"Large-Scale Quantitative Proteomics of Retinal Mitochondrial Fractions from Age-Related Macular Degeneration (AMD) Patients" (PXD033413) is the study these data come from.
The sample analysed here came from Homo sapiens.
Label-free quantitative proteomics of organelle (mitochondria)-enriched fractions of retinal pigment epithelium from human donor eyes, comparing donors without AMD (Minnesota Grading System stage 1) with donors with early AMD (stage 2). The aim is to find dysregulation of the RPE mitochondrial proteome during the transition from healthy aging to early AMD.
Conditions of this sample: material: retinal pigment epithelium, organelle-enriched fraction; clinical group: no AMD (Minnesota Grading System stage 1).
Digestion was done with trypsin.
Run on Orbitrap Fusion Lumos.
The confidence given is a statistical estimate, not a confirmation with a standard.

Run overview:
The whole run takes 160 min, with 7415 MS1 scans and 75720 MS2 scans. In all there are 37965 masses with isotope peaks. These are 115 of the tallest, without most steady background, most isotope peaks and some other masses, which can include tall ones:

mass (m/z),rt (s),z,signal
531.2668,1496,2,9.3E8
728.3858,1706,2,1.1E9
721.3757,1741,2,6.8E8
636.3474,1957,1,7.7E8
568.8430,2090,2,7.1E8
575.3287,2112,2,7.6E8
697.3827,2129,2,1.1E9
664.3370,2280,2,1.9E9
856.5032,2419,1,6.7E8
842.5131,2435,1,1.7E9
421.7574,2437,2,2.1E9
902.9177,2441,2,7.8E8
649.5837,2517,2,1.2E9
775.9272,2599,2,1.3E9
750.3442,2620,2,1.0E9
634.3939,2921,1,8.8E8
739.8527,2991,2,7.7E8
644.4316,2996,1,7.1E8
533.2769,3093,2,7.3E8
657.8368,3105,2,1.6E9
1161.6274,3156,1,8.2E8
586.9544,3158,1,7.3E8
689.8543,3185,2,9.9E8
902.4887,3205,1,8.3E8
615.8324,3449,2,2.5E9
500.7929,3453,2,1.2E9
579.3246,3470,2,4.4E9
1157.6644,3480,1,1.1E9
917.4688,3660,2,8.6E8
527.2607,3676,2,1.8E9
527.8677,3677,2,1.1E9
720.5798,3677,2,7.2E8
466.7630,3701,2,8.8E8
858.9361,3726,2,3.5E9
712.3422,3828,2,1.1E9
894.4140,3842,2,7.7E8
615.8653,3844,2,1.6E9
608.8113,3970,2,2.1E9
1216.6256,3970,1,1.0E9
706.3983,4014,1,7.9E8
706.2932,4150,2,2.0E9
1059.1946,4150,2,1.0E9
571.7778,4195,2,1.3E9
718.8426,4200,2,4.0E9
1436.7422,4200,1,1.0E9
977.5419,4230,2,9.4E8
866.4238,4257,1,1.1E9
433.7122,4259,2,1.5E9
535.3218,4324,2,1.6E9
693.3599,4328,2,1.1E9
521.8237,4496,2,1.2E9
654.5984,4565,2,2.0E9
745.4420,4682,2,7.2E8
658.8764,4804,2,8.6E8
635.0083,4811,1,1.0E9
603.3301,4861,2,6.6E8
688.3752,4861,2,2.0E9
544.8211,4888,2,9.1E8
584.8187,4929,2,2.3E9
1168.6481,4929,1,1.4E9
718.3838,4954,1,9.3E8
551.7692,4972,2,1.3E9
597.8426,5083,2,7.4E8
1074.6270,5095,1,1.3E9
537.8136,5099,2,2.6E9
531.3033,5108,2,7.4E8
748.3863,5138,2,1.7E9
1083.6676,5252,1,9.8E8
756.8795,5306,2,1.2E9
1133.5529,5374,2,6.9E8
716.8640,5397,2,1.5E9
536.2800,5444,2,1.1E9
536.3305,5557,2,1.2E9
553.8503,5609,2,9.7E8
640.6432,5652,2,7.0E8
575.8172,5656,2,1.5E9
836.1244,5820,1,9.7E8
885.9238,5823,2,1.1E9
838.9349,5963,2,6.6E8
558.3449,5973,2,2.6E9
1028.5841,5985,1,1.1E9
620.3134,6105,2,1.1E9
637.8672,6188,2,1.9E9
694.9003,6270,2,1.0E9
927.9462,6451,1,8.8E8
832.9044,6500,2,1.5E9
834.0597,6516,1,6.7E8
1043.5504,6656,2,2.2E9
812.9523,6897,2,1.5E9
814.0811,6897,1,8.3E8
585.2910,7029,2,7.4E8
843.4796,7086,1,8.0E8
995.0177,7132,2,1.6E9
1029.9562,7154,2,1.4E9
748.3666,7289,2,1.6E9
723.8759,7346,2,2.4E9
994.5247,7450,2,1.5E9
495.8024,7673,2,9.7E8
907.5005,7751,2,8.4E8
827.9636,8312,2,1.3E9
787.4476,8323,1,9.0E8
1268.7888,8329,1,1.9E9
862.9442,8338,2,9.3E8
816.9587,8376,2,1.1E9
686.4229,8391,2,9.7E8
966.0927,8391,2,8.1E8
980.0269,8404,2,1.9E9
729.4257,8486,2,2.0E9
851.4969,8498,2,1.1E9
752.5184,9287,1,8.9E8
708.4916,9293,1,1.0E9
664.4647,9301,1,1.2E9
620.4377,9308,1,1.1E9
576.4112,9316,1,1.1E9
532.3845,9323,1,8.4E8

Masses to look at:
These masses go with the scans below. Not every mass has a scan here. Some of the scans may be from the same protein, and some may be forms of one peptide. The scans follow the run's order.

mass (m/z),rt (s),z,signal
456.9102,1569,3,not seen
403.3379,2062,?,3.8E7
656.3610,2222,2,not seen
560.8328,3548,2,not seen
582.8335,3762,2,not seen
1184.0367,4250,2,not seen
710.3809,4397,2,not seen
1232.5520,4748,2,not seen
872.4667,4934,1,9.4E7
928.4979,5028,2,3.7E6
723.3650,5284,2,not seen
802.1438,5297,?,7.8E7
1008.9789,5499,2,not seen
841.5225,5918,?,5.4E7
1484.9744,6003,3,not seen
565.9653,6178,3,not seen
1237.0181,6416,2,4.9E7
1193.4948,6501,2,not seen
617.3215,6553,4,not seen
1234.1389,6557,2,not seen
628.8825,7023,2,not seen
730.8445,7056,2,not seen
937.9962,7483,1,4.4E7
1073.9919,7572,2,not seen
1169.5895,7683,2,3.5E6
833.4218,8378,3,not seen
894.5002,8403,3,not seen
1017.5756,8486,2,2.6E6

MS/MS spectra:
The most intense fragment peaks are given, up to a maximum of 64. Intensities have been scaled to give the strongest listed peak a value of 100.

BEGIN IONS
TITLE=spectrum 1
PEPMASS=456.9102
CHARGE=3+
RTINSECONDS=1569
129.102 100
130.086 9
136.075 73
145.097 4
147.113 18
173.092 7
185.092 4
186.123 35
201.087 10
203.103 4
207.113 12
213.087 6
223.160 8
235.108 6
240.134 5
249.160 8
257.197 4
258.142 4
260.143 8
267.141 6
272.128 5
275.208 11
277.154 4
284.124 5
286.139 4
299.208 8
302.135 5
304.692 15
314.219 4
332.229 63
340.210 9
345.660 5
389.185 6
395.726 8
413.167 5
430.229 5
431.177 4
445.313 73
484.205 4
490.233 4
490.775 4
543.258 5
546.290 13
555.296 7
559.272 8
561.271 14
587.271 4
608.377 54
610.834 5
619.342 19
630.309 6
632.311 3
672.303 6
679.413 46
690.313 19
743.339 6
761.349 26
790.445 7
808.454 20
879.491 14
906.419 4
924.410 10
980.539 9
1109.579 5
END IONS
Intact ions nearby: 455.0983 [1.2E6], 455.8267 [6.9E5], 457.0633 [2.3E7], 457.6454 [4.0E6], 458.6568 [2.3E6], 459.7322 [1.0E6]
Annotated peaks:
147.11: y1 +K
275.21: y2 +K
332.23: y3 +G
445.31: y4 +L
223.16: y4^2
608.38: y5 +Y
304.69: y5^2
679.41: y6 +A
340.21: y6^2
808.45: y7 +E
879.49: y8 +A
980.54: y9 +T
490.78: y9^2
1109.58: y10 +E
555.30: y10^2
619.34: y11^2 +K
260.14: b2 +MK
389.19: b3 +E
490.23: b4 +T
561.27: b5 +A
690.31: b6 +E
345.66: b6^2
761.35: b7 +A
924.41: b8 +Y
129.10: y1-H2O
130.09: y1-NH3
257.20: y2-H2O
314.22: y3-H2O
790.45: y7-H2O
395.73: y7-H2O^2
546.29: y10-H2O^2
610.83: y11-NH3^2
543.26: b5-H2O
672.30: b6-H2O
743.34: b7-H2O
145.10: int. TA-CO
173.09: int. TA
186.12: int. GK
201.09: int. AE
207.11: int. AY-CO
235.11: int. AY
249.16: int. YL-CO
277.15: int. YL
284.12: int. ETA-H2O
299.21: int. LGK
302.14: int. ETA
430.23: int. KETA
431.18: int. ETAE
136.08: Y immonium
Match: MKETAEAYLGKK
Confidence: 99%
Competing matches: nothing close

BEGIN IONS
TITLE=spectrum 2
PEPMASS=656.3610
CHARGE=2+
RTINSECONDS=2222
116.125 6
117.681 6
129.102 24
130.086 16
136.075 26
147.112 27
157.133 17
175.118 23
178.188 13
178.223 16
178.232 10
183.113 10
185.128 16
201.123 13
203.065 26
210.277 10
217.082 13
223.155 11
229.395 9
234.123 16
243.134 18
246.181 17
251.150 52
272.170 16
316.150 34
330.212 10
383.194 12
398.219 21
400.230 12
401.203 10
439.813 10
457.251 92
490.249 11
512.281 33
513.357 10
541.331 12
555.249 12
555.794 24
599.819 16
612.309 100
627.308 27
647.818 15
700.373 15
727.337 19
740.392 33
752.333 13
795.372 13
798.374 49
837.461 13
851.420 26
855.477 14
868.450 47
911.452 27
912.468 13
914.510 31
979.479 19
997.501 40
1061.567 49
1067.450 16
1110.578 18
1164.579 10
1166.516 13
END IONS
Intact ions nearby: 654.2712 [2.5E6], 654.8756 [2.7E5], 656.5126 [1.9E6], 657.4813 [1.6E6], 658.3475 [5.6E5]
Annotated peaks:
175.12: y1 +R
457.25: y4 +PAN
700.37: y6 +KD
914.51: y8 +TI
1061.57: y9 +F
599.82: y10^2 +H
251.15: b2 +LH
398.22: b3 +F
855.48: b7
512.28: b9^2 +PA
555.25: y5-NH3
837.46: b7-H2O
223.16: a2
Match: LHFTIKDPANR
Confidence: 99%
Competing matches: nothing close
Further peaks fit a co-eluting peptide: LASELADPDQPR, charge 2, m/z 656.33; its peaks: b2 185.13, y2 272.17, y3 400.23, b4 401.20, y5 612.31, y6 727.34, y7 798.37, y8 911.45

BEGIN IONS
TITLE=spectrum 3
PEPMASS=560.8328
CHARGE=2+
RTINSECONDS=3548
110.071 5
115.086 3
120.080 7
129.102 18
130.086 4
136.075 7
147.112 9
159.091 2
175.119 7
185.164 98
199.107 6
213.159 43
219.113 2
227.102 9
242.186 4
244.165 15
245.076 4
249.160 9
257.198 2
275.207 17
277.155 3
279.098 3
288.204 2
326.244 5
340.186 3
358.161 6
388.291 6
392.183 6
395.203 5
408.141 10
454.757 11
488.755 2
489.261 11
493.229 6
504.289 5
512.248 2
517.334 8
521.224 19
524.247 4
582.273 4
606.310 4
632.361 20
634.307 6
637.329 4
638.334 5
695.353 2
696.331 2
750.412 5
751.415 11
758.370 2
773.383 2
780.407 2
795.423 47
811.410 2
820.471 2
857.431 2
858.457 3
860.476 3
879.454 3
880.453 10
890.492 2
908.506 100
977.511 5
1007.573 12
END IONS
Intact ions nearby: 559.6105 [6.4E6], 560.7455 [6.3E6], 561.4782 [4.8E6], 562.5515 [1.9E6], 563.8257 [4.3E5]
Annotated peaks: none made
Match: none found
Part of the spectrum fits: AAPELLEYGR, charge 2, m/z 559.79; its peaks: y1 175.12, y3 395.20, y4 524.25, y5 637.33, y6 750.41, y7 879.45

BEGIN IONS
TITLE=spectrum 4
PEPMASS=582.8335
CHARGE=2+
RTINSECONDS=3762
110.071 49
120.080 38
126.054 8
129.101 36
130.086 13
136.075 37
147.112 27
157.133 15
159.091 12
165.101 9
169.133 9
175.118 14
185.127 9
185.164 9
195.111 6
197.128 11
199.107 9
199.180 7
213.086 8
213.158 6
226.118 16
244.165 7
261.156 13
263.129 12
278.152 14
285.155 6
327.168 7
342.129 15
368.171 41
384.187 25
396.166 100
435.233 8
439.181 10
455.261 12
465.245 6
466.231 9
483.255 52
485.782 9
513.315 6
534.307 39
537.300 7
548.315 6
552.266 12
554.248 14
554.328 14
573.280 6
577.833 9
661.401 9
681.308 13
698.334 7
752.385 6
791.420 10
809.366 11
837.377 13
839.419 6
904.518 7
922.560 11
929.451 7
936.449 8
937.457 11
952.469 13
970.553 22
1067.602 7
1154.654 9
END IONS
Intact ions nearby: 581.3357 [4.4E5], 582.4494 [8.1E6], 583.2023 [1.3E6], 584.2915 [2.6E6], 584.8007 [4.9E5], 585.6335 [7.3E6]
Annotated peaks:
147.11: y1 +K
261.16: y2 +N
970.55: y9
485.78: y9^2
1067.60: y10 +P
534.31: y10^2
195.11: b2 +PP
791.42: b8
904.52: b9 +I
129.10: y1-H2O
130.09: y1-NH3
Match: PPPEVSALINK
Confidence: 98%
Competing matches: nothing close

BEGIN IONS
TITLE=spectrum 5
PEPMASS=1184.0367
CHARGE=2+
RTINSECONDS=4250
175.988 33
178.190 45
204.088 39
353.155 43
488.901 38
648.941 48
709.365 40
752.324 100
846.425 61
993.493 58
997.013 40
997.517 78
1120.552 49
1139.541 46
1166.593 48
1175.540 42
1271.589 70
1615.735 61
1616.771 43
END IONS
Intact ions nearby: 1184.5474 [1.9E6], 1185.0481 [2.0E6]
Annotated peaks:
752.32: y6
709.37: b7
846.43: b8 +H
993.49: b9 +F
1271.59: b11 +YD
1615.74: b14 +ESK
1139.54: b10-NH3
1175.54: precursor-NH3^2
353.16: int. TNH
Match: GVSLTNHHFYDESKPFTC(+57.02)LD
Confidence: 90%
Competing matches: nothing close

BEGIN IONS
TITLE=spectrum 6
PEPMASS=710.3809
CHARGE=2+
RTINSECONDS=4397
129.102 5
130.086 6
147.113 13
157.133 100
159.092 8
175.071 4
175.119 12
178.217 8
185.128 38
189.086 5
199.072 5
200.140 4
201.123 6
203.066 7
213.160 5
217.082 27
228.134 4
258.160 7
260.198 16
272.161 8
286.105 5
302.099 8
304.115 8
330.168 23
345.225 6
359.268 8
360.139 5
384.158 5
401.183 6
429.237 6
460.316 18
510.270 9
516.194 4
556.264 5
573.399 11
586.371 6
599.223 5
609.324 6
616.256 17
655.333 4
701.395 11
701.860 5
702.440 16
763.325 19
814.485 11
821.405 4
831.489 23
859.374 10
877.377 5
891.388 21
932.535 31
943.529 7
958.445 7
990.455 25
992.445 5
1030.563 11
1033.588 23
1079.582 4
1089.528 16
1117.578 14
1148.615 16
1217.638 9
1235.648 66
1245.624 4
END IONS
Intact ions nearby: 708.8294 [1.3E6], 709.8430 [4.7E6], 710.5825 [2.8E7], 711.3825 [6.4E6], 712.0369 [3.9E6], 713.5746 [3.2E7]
Annotated peaks:
147.11: y1 +K
260.20: y2 +I
359.27: y3 +V
460.32: y4 +T
573.40: y5 +L
702.44: y6 +E
831.49: y7 +E
932.54: y8 +T
1033.59: y9 +T
1148.62: y10 +D
1235.65: y11 +S
185.13: b2 +AL
272.16: b3 +S
129.10: y1-H2O
130.09: y1-NH3
1217.64: y11-H2O
609.32: y11-H2O^2
157.13: a2
175.07: int. SD-CO
189.09: int. DT-CO
199.07: int. DT-H2O
201.12: int. LS
203.07: int. SD
213.16: int. VI
217.08: int. DT
286.11: int. SDT-H2O
304.12: int. SDT
360.14: int. TEE
Match: ALSDTTEELTVIK
Confidence: 99%
Competing matches: nothing close

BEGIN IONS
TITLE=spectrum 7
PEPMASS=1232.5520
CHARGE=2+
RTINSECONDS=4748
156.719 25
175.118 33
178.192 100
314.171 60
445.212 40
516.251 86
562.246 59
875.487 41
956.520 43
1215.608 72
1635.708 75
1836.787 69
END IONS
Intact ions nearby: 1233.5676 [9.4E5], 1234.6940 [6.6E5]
Annotated peaks:
175.12: y1 +R
562.25: y4 +EEE
1635.71: y14
314.17: b3 +ALE
445.21: b4 +M
516.25: b5 +A
Match: ALEMAIEAGAEDVKETEDEEER
Confidence: 90%
Competing matches: nothing close

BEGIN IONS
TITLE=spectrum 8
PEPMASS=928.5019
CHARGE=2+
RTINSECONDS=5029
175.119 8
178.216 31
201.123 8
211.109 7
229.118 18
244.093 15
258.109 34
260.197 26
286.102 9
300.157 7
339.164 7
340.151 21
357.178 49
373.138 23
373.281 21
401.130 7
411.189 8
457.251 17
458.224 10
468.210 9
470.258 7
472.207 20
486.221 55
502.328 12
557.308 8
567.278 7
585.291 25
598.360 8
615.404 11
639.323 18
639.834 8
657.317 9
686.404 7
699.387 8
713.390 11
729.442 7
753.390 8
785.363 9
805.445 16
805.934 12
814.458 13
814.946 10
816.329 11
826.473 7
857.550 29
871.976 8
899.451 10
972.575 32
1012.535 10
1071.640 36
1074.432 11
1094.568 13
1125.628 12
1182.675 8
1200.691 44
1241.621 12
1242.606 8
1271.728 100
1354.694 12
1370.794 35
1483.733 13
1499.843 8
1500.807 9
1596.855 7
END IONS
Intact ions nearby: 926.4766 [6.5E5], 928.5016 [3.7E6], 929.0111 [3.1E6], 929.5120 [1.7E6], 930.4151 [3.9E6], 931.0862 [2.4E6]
Annotated peaks:
260.20: y2 +LK
373.28: y3 +L
502.33: y4 +E
615.40: y5 +I
729.44: y6 +N
857.55: y7 +K
972.58: y8 +D
1071.64: y9 +V
1200.69: y10 +E
1271.73: y11 +A
1370.79: y12 +V
1499.84: y13 +E
814.46: y14^2 +Q
871.98: y15^2 +D
229.12: b2 +LD
357.18: b3 +Q
486.22: b4 +E
585.29: b5 +V
785.36: b7 +AE
1241.62: b11
1354.69: b12 +I
1483.73: b13 +E
1182.68: y10-H2O
805.45: y14-H2O^2
805.93: y14-NH3^2
211.11: b2-H2O
339.16: b3-H2O
340.15: b3-NH3
468.21: b4-H2O
567.28: b5-H2O
201.12: a2
458.22: a4
244.09: int. DQ
258.11: int. QE
300.16: int. EVA
373.14: int. DQE
472.21: int. DQEV
Match: LDQEVAEVDKNIELLK
Confidence: 99%
Competing matches: nothing close

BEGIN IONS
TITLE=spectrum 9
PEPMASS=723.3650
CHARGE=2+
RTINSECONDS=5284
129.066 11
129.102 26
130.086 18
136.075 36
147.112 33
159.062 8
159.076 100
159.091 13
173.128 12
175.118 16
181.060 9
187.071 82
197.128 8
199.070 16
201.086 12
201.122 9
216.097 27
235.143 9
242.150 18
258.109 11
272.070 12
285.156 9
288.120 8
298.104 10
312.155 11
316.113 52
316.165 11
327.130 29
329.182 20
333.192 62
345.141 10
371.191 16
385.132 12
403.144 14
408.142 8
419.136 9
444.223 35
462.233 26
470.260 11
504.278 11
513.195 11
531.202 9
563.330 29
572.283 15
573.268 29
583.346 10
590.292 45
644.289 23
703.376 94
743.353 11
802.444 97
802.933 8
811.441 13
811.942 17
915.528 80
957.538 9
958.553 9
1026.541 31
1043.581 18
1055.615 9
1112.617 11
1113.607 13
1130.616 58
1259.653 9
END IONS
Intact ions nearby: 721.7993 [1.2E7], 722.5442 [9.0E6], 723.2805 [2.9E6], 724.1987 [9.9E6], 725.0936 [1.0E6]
Annotated peaks:
147.11: y1 +K
333.19: y2 +W
462.23: y3 +E
590.29: y4 +Q
703.38: y5 +L
802.44: y6 +V
915.53: y7 +L
1043.58: y8 +Q
1130.62: y9 +S
1259.65: y10 +E
187.07: b2 +DA
316.11: b3 +E
403.14: b4 +S
531.20: b5 +Q
644.29: b6 +L
743.35: b7 +V
129.10: y1-H2O
130.09: y1-NH3
316.17: y2-NH3
444.22: y3-H2O
572.28: y4-H2O
573.27: y4-NH3
1112.62: y9-H2O
298.10: b3-H2O
385.13: b4-H2O
513.20: b5-H2O
159.08: a2
288.12: a3
201.09: int. AE
216.10: int. SQ
242.15: int. QL
258.11: int. QE
327.13: int. ESQ-H2O
329.18: int. SQL
345.14: int. ESQ
371.19: int. LQE
470.26: int. VLQE
159.09: W immonium
Match: DAESQLVLQEWK
Confidence: 99%
Competing matches: nothing close

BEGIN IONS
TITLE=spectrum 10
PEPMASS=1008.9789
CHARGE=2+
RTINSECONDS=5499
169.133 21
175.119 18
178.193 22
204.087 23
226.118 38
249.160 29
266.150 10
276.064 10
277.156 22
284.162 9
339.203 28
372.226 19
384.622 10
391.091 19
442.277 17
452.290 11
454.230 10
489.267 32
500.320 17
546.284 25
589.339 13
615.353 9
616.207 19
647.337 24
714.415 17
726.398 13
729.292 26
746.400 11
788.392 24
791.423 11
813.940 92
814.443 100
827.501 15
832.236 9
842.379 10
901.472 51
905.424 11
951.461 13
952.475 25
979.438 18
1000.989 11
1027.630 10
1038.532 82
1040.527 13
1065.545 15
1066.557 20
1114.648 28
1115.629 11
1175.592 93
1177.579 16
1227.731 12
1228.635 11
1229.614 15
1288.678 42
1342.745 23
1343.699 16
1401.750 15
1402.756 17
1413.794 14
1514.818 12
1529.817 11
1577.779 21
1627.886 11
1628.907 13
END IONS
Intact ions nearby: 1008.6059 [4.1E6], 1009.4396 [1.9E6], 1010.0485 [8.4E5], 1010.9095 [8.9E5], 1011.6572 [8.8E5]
Annotated peaks:
175.12: y1 +R
442.28: y4 +GPL
788.39: y6 +C(+57.02)W
901.47: y7 +L
1038.53: y8 +H
1175.59: y9 +H
1288.68: y10 +L
1401.75: y11 +L
1529.82: y12 +Q
813.94: y13^2 +P
951.46: y15^2 +C(+57.02)D
276.06: b2 +DC(+57.02)
391.09: b3 +D
616.21: b5 +PQ
729.29: b6 +L
842.38: b7 +L
979.44: b8 +H
339.20: int. PQL
452.29: int. PQLL
454.23: int. DPQL
814.44: y13^2 M+1
1402.76: y11 M+1
Match: DC(+57.02)DPQLLHHLC(+57.02)WGPLR
Confidence: 99%
Competing matches: nothing close
Further peaks fit a co-eluting peptide: YIINTADISTVIVDKPQK, charge 2, m/z 1009.56; its peaks: b2 277.16, y3 372.23, y4 500.32, y6 714.42, y7 827.50, y10 1114.65, y11 1227.73, y13 1413.79

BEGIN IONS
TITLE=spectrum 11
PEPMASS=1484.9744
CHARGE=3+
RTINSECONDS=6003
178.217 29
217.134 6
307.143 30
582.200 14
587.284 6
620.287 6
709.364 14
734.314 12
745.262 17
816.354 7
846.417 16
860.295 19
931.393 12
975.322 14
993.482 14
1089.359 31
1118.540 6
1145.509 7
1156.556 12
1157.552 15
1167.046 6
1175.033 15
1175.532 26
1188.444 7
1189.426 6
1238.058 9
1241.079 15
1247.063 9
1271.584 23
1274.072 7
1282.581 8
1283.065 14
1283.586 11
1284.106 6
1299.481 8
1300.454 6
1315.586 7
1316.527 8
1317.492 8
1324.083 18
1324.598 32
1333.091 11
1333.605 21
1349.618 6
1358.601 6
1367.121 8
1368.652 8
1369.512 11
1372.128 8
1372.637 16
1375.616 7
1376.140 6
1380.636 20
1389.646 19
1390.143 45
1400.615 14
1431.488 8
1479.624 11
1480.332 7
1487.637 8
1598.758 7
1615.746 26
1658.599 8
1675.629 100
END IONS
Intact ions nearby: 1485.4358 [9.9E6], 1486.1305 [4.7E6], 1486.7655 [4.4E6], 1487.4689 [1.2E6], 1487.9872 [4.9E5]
Relative to scan 5, this peptide measures about 2085.84 Da heavier. The peaks in common include that scan's b7, b8, b9, b11 and b14.
Annotated peaks:
307.14: y2 +C(+57.02)K
582.20: y4 +C(+57.02)D
745.26: y5 +Y
860.30: y6 +D
975.32: y7 +D
1089.36: y8 +N
1188.44: y9 +V
1431.49: y11 +DQ
1675.63: y13 +PF
709.36: b7
846.42: b8 +H
993.48: b9 +F
1156.56: b10 +Y
1271.58: b11 +D
1400.62: b12 +E
1487.64: b13 +S
1615.75: b14 +K
1175.03: b20^2
1247.06: b22^2 +GS
1282.58: b23^2 +A
1333.09: b24^2 +T
1389.65: b25^2 +I
1299.48: y10-NH3
1658.60: y13-NH3
1238.06: b22-H2O^2
1274.07: b23-NH3^2
1324.08: b24-H2O^2
1324.60: b24-NH3^2
1380.64: b25-H2O^2
587.28: int. PFDQV
734.31: int. PFTC(+57.02)LD
1157.55: b10 M+1
1175.53: b20^2 M+1
1390.14: b25^2 M+1
Match: GVSLTNHHFYDESKPFTC(+57.02)LDGSATIPFDQVNDDYC(+57.02)DC(+57.02)K
Confidence: 99%
Competing matches: nothing close

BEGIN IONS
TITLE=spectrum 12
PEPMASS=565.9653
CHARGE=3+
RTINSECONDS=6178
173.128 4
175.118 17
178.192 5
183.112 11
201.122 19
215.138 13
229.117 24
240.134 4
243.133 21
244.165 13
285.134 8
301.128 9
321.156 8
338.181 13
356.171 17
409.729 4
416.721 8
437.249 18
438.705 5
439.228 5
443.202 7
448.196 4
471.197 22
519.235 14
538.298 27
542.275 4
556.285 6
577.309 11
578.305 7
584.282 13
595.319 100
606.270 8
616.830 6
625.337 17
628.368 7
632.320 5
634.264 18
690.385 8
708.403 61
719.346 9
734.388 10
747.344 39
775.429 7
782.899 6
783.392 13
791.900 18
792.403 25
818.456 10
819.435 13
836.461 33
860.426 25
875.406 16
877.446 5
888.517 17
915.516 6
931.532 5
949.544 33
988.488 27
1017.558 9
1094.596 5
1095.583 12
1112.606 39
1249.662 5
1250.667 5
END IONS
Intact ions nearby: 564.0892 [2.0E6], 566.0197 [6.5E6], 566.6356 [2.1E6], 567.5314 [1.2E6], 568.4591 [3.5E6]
Annotated peaks:
175.12: y1 +R
338.18: y2 +Y
437.25: y3 +V
538.30: y4 +T
595.32: y5 +G
708.40: y6 +L
836.46: y7 +Q
949.54: y8 +I
1112.61: y9 +Y
1249.66: y10 +H
625.34: y10^2
734.39: y12^2 +AF
791.90: y13^2 +D
229.12: b2 +ID
584.28: b5 +AFH
747.34: b6 +Y
860.43: b7 +I
988.49: b8 +Q
321.16: y2-NH3
577.31: y5-H2O
690.39: y6-H2O
818.46: y7-H2O
819.44: y7-NH3
409.73: y7-H2O^2
931.53: y8-H2O
1094.60: y9-H2O
1095.58: y9-NH3
616.83: y10-NH3^2
782.90: y13-H2O^2
783.39: y13-NH3^2
201.12: a2
556.29: a5
719.35: a6
285.13: int. FH
301.13: int. HY
356.17: int. AFH
448.20: int. FHY
471.20: int. DAFH
519.24: int. AFHY
792.40: y13^2 M+1
1250.67: y10 M+1
Match: IDAFHYIQLGTVYR
Confidence: 99%
Competing matches: nothing close

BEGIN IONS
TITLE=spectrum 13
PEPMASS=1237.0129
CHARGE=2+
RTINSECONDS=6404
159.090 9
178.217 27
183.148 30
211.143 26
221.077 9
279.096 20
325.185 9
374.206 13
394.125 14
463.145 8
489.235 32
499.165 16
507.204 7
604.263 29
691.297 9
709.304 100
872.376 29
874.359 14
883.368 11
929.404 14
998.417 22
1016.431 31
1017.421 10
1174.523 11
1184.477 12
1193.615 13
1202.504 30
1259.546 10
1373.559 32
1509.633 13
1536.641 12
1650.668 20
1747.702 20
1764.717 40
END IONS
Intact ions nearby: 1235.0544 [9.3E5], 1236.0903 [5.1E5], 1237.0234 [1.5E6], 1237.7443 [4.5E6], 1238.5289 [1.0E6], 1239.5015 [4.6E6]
Annotated peaks:
221.08: y2 +DS
499.17: y4 +YD
709.30: b6
872.38: b7 +Y
929.40: b8 +G
1016.43: b9 +S
1202.50: b10 +W
1259.55: b11 +G
1373.56: b12 +N
1536.64: b13 +Y
1650.67: b14 +N
1764.72: b15 +N
1184.48: b20^2
691.30: b6-H2O
998.42: b9-H2O
1747.70: b15-NH3
874.36: b15-NH3^2
183.15: int. PL-CO
211.14: int. PL
279.10: int. DY
325.19: int. NPL
374.21: int. PLY
394.13: int. YDD
489.24: int. PLYD
507.20: int. LYDD
604.26: int. PLYDD
159.09: W immonium
Match: LLDDHDYGSWGNYNNPLYDDS
Confidence: 99%
Competing matches: nothing close

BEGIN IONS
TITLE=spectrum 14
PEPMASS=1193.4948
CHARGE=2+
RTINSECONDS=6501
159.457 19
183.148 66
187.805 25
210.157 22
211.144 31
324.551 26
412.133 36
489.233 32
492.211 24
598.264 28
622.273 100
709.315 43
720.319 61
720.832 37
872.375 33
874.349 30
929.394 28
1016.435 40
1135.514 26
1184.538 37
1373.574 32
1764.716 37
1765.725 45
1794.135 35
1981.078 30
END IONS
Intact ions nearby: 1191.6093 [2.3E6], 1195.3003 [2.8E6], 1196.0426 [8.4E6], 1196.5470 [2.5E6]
Compared with scan 13, this peptide measures about 87.04 Da lighter. Recurring here: scan 13's b6, b7, b8, b9, b12 and b15. Moved by the same mass: that scan's y4 to 412.13 (y3 here).
Annotated peaks:
412.13: y3 +YDD
622.27: y5 +PL
709.32: b6
872.38: b7 +Y
929.39: b8 +G
1016.44: b9 +S
1373.57: b12 +WGN
1764.72: b15 +YNN
874.35: b15-NH3^2
183.15: int. PL-CO
211.14: int. PL
489.23: int. PLYD
1765.73: b15 M+1
Match: LLDDHDYGSWGNYNNPLYDD
Confidence: 90%
Competing matches: nothing close

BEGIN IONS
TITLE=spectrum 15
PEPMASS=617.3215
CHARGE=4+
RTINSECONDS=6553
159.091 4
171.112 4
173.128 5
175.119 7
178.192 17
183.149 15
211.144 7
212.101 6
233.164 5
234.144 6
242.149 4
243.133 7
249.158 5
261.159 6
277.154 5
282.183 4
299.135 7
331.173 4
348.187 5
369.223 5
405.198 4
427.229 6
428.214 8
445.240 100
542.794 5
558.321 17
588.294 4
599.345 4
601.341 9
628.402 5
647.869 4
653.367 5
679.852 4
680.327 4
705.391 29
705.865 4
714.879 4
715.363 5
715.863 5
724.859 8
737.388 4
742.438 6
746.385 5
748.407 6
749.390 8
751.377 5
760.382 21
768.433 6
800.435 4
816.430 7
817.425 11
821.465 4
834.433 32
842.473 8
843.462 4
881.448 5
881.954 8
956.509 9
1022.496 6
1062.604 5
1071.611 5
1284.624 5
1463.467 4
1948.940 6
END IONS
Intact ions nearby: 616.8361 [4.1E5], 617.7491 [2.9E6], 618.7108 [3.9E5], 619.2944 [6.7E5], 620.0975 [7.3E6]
Annotated peaks:
234.14: y2 +SK
348.19: y3 +N
445.24: y4 +P
558.32: y5 +I
705.39: y6 +F
834.43: y7 +E
742.44: b7
724.86: b13^2
760.38: b14^2 +A
881.45: b16^2 +LE
427.23: y4-H2O
428.21: y4-NH3
816.43: y7-H2O
542.79: b10-H2O^2
715.86: b13-H2O^2
751.38: b14-H2O^2
171.11: int. LG
183.15: int. IP-CO
211.14: int. IP
212.10: int. PN
233.16: int. FI-CO
243.13: int. LE
261.16: int. FI
299.14: int. PNS
881.95: b16^2 M+1
Match: KKLDSLGLC(+57.02)SVSC(+57.02)ALEFIPNSK
Confidence: 90%
Competing matches: nothing close

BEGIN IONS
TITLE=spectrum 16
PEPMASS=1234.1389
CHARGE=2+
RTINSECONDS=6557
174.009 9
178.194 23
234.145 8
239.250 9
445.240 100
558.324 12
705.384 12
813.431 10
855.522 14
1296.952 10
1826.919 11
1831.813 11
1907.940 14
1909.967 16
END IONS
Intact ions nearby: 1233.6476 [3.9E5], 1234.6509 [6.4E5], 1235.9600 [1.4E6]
Annotated peaks:
234.15: y2 +SK
445.24: y4 +PN
558.32: y5 +I
855.52: b8
Match: KKLDSLGLC(+57.02)SVSC(+57.02)ALEFIPNSK via the M+1 peak
Confidence: 60%
Competing matches: nothing close

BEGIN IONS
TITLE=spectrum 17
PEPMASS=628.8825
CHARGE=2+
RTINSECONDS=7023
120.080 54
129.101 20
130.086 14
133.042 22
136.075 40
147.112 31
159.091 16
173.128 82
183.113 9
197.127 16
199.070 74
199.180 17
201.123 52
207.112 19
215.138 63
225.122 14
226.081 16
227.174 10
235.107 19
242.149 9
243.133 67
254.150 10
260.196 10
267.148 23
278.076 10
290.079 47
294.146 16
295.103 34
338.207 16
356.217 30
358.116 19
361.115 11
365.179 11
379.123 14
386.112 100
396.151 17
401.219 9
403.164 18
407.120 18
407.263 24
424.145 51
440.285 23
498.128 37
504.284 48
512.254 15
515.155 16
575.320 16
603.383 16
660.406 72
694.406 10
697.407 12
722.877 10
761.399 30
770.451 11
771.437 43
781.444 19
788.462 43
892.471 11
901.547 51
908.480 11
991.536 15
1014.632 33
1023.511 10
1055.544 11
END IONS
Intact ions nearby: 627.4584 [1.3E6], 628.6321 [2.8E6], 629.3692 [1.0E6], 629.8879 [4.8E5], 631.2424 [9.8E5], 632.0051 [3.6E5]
Annotated peaks: none made
Match: unknown

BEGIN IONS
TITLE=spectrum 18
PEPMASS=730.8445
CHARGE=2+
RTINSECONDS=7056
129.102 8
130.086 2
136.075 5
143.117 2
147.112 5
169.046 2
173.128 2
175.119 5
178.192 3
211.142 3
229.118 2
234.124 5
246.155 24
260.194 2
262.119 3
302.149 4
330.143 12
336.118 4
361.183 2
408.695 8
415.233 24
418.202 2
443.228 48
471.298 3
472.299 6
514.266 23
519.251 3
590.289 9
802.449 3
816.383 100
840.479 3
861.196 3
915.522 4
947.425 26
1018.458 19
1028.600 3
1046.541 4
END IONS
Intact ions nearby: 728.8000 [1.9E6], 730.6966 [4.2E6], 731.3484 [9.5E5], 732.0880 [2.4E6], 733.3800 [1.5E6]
Annotated peaks:
175.12: y1 +R
246.16: y2 +A
361.18: y3 +D
418.20: y4 +G
519.25: y5 +T
590.29: y6 +A
816.38: y8 +PE
408.70: y8^2
947.43: y9 +M
1018.46: y10 +A
330.14: b3 +(-17.03)-QFA
443.23: b4 +L
514.27: b5 +A
302.15: a3
415.23: a4
Match: (-17.03)-QFALAMPEATGDAR
Confidence: 99%
Competing matches: nothing close

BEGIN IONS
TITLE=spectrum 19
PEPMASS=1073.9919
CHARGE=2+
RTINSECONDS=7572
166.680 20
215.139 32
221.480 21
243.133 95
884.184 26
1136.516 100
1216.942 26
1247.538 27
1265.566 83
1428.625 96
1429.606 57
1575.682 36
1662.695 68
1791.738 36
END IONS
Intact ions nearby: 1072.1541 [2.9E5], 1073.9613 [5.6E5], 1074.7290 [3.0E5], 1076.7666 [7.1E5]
Annotated peaks:
1136.52: y10
1265.57: y11 +E
1428.63: y12 +Y
1575.68: y13 +F
1791.74: y15 +ES
243.13: b2 +IE
1247.54: y11-H2O
215.14: a2
Match: IEIESFYEGED(-18.01)FSETLTR
Confidence: 15%
Competing matches: IEIESFYEGEDFSET(-18.01)LTR, 5%; IEIESFYEGEDFSETLT(-18.01)R, 5%
Positional isomers that this scan does not fully resolve.

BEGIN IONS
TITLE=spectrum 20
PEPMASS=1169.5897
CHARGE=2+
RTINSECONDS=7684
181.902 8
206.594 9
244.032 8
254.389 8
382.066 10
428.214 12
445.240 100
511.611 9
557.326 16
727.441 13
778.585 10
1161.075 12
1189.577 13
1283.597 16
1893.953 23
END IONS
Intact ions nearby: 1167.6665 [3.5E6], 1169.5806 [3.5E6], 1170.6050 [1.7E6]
Annotated peaks:
445.24: y4
557.33: b5
727.44: b7 +GL
1893.95: b17
428.21: y4-NH3
1161.08: precursor-NH3^2
Match: KLDSLGLC(+57.02)SVSC(+57.02)ALEFIPNSK
Confidence: 60%
Competing matches: nothing close

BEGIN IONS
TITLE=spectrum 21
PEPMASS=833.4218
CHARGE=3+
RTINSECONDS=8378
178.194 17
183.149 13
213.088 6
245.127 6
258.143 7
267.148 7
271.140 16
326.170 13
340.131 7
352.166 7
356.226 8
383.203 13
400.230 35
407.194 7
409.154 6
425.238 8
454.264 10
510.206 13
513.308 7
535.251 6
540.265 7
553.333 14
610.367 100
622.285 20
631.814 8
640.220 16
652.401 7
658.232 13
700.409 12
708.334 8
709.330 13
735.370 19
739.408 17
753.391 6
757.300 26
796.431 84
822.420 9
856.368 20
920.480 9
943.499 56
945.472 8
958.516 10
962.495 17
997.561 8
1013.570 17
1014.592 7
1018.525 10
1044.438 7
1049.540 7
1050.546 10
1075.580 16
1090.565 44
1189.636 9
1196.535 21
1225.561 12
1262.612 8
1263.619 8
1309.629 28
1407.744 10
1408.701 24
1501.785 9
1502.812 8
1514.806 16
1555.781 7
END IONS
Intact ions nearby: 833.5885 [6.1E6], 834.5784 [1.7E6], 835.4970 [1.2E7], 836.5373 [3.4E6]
Annotated peaks:
400.23: y3 +PQR
513.31: y4 +L
610.37: y5 +P
739.41: y6 +E
796.43: y7 +G
943.50: y8 +F
1090.57: y9 +F
1189.64: y10 +V
1514.81: y13 +PDI
340.13: b3 +C(+39.99)PV
658.23: b6 +C(+57.02)TG
757.30: b7 +V
856.37: b8 +V
1196.54: b11 +KPD
1309.63: b12 +I
1408.70: b13 +V
383.20: y3-NH3
640.22: b6-H2O
213.09: int. PD
258.14: int. TGV
326.17: int. PDI
352.17: int. FFG
425.24: int. PDIV
454.26: int. KPDI
Match: C(+39.99)PVC(+57.02)TGVVKPDIVFFGEPLPQR
Confidence: 70%
Competing matches: nothing close

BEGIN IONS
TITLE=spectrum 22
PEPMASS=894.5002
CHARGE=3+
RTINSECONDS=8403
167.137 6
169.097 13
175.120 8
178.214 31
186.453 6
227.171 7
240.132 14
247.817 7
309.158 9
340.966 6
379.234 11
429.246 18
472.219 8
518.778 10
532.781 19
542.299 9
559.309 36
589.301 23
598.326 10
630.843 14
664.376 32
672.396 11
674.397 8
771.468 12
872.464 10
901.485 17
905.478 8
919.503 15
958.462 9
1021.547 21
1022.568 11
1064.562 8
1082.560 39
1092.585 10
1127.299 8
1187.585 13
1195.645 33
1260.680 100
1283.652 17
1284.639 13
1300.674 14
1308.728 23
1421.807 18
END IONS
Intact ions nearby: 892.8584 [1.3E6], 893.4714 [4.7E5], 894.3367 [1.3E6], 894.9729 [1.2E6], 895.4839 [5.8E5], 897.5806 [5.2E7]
Annotated peaks:
559.31: y5
672.40: y6 +L
771.47: y7 +V
1021.55: y9 +SY
1092.59: y10 +A
1260.68: y12 +PA
630.84: y12^2
664.38: b7
919.50: b10 +PAS
1082.56: b11 +Y
1195.65: b12 +L
598.33: b12^2
1308.73: b13 +L
1421.81: b14 +I
901.49: b10-H2O
1064.56: b11-H2O
532.78: b11-H2O^2
169.10: int. PA
240.13: int. PAA
Match: SLVHAGVPASYLLIPAASYVLPEVSK
Confidence: 90%
Competing matches: nothing close

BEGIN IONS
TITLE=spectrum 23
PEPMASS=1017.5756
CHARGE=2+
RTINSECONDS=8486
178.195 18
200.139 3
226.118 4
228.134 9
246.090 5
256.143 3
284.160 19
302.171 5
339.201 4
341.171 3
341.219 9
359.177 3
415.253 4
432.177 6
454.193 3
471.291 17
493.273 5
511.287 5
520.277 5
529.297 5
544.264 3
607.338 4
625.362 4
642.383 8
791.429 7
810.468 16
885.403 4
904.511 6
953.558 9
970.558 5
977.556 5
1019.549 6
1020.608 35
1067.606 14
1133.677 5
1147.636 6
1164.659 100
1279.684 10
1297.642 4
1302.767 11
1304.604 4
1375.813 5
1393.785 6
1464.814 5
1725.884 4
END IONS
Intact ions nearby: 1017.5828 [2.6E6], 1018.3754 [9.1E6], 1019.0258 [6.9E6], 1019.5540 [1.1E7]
Annotated peaks:
970.56: y9
1067.61: y10 +P
1164.66: y11 +P
1279.68: y12 +D
302.17: b3 +STI
415.25: b4 +I
529.30: b5 +N
642.38: b6 +L
1147.64: y11-NH3
284.16: b3-H2O
511.29: b5-H2O
625.36: b6-NH3
200.14: int. IN-CO
228.13: int. IN
341.22: int. IIN
520.28: int. PPPEV
Match: STIINLLDPPPEVSALINK
Confidence: 90%
Competing matches: nothing close

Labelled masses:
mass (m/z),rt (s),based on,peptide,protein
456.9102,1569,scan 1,MKETAEAYLGKK,HSPA5
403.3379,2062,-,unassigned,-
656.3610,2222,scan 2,LHFTIKDPANR,GAA
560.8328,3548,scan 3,unassigned,-
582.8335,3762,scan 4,PPPEVSALINK,PI4KA
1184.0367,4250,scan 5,GVSLTNHHFYDESKPFTC(+57.02)LD,PRKCSH
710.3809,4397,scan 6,ALSDTTEELTVIK,SLC2A12
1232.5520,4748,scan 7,ALEMAIEAGAEDVKETEDEEER,TACO1
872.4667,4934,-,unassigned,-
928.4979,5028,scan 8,LDQEVAEVDKNIELLK,TSG101
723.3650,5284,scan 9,DAESQLVLQEWK,NT5DC3
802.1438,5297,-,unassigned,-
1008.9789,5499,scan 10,DC(+57.02)DPQLLHHLC(+57.02)WGPLR,PI4KA
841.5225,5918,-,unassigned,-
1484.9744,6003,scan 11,GVSLTNHHFYDESKPFTC(+57.02)LDGSATIPFDQVNDDYC(+57.02)DC(+57.02)K,PRKCSH
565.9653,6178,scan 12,IDAFHYIQLGTVYR,NT5DC3
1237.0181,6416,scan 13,LLDDHDYGSWGNYNNPLYDDS,PARM1
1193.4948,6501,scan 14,LLDDHDYGSWGNYNNPLYDD,PARM1
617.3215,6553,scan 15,KKLDSLGLC(+57.02)SVSC(+57.02)ALEFIPNSK,TACO1
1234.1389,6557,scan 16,KKLDSLGLC(+57.02)SVSC(+57.02)ALEFIPNSK via the M+1 peak (uncertain),"TACO1, if the peptide is right"
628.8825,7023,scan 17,unassigned,-
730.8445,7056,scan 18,(-17.03)-QFALAMPEATGDAR,CARS2
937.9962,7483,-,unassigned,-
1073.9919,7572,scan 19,IEIESFYEGED(-18.01)FSETLTR (only a guess),"HSPA5, if the peptide is right"
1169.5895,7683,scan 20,KLDSLGLC(+57.02)SVSC(+57.02)ALEFIPNSK (uncertain),"TACO1, if the peptide is right"
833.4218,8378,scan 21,C(+39.99)PVC(+57.02)TGVVKPDIVFFGEPLPQR (uncertain),"SIRT3, if the peptide is right"
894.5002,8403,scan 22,SLVHAGVPASYLLIPAASYVLPEVSK,EIF2B4
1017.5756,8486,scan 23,STIINLLDPPPEVSALINK,PI4KA

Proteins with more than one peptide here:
- Scans 4, 10 and 23: 3 peptides of Phosphatidylinositol 4-kinase alpha (PI4KA, P42356). These scans cover residues 866-884 and 1205-1220 of its 2102 residues.
- Scans 5 and 11: 2 peptides of Glucosidase 2 subunit beta (PRKCSH, P14314). These scans cover residues 22-59 of its 528 residues.
- Scans 7 and 15: 2 peptides of Translational activator of cytochrome c oxidase 1 (TACO1, Q9BSH4). These scans cover residues 206-227 and 244-265 of its 297 residues. Scans 16 and 20 may belong here too.
- Scans 9 and 12: 2 peptides of 5'-nucleotidase domain-containing protein 3 (NT5DC3, Q86UY8). These scans cover residues 162-175 and 447-458 of its 548 residues.
- Scans 13 and 14: 2 peptides of Prostate androgen-regulated mucin-like protein 1 (PARM1, Q6UWI2). These scans cover residues 290-310 of its 310 residues.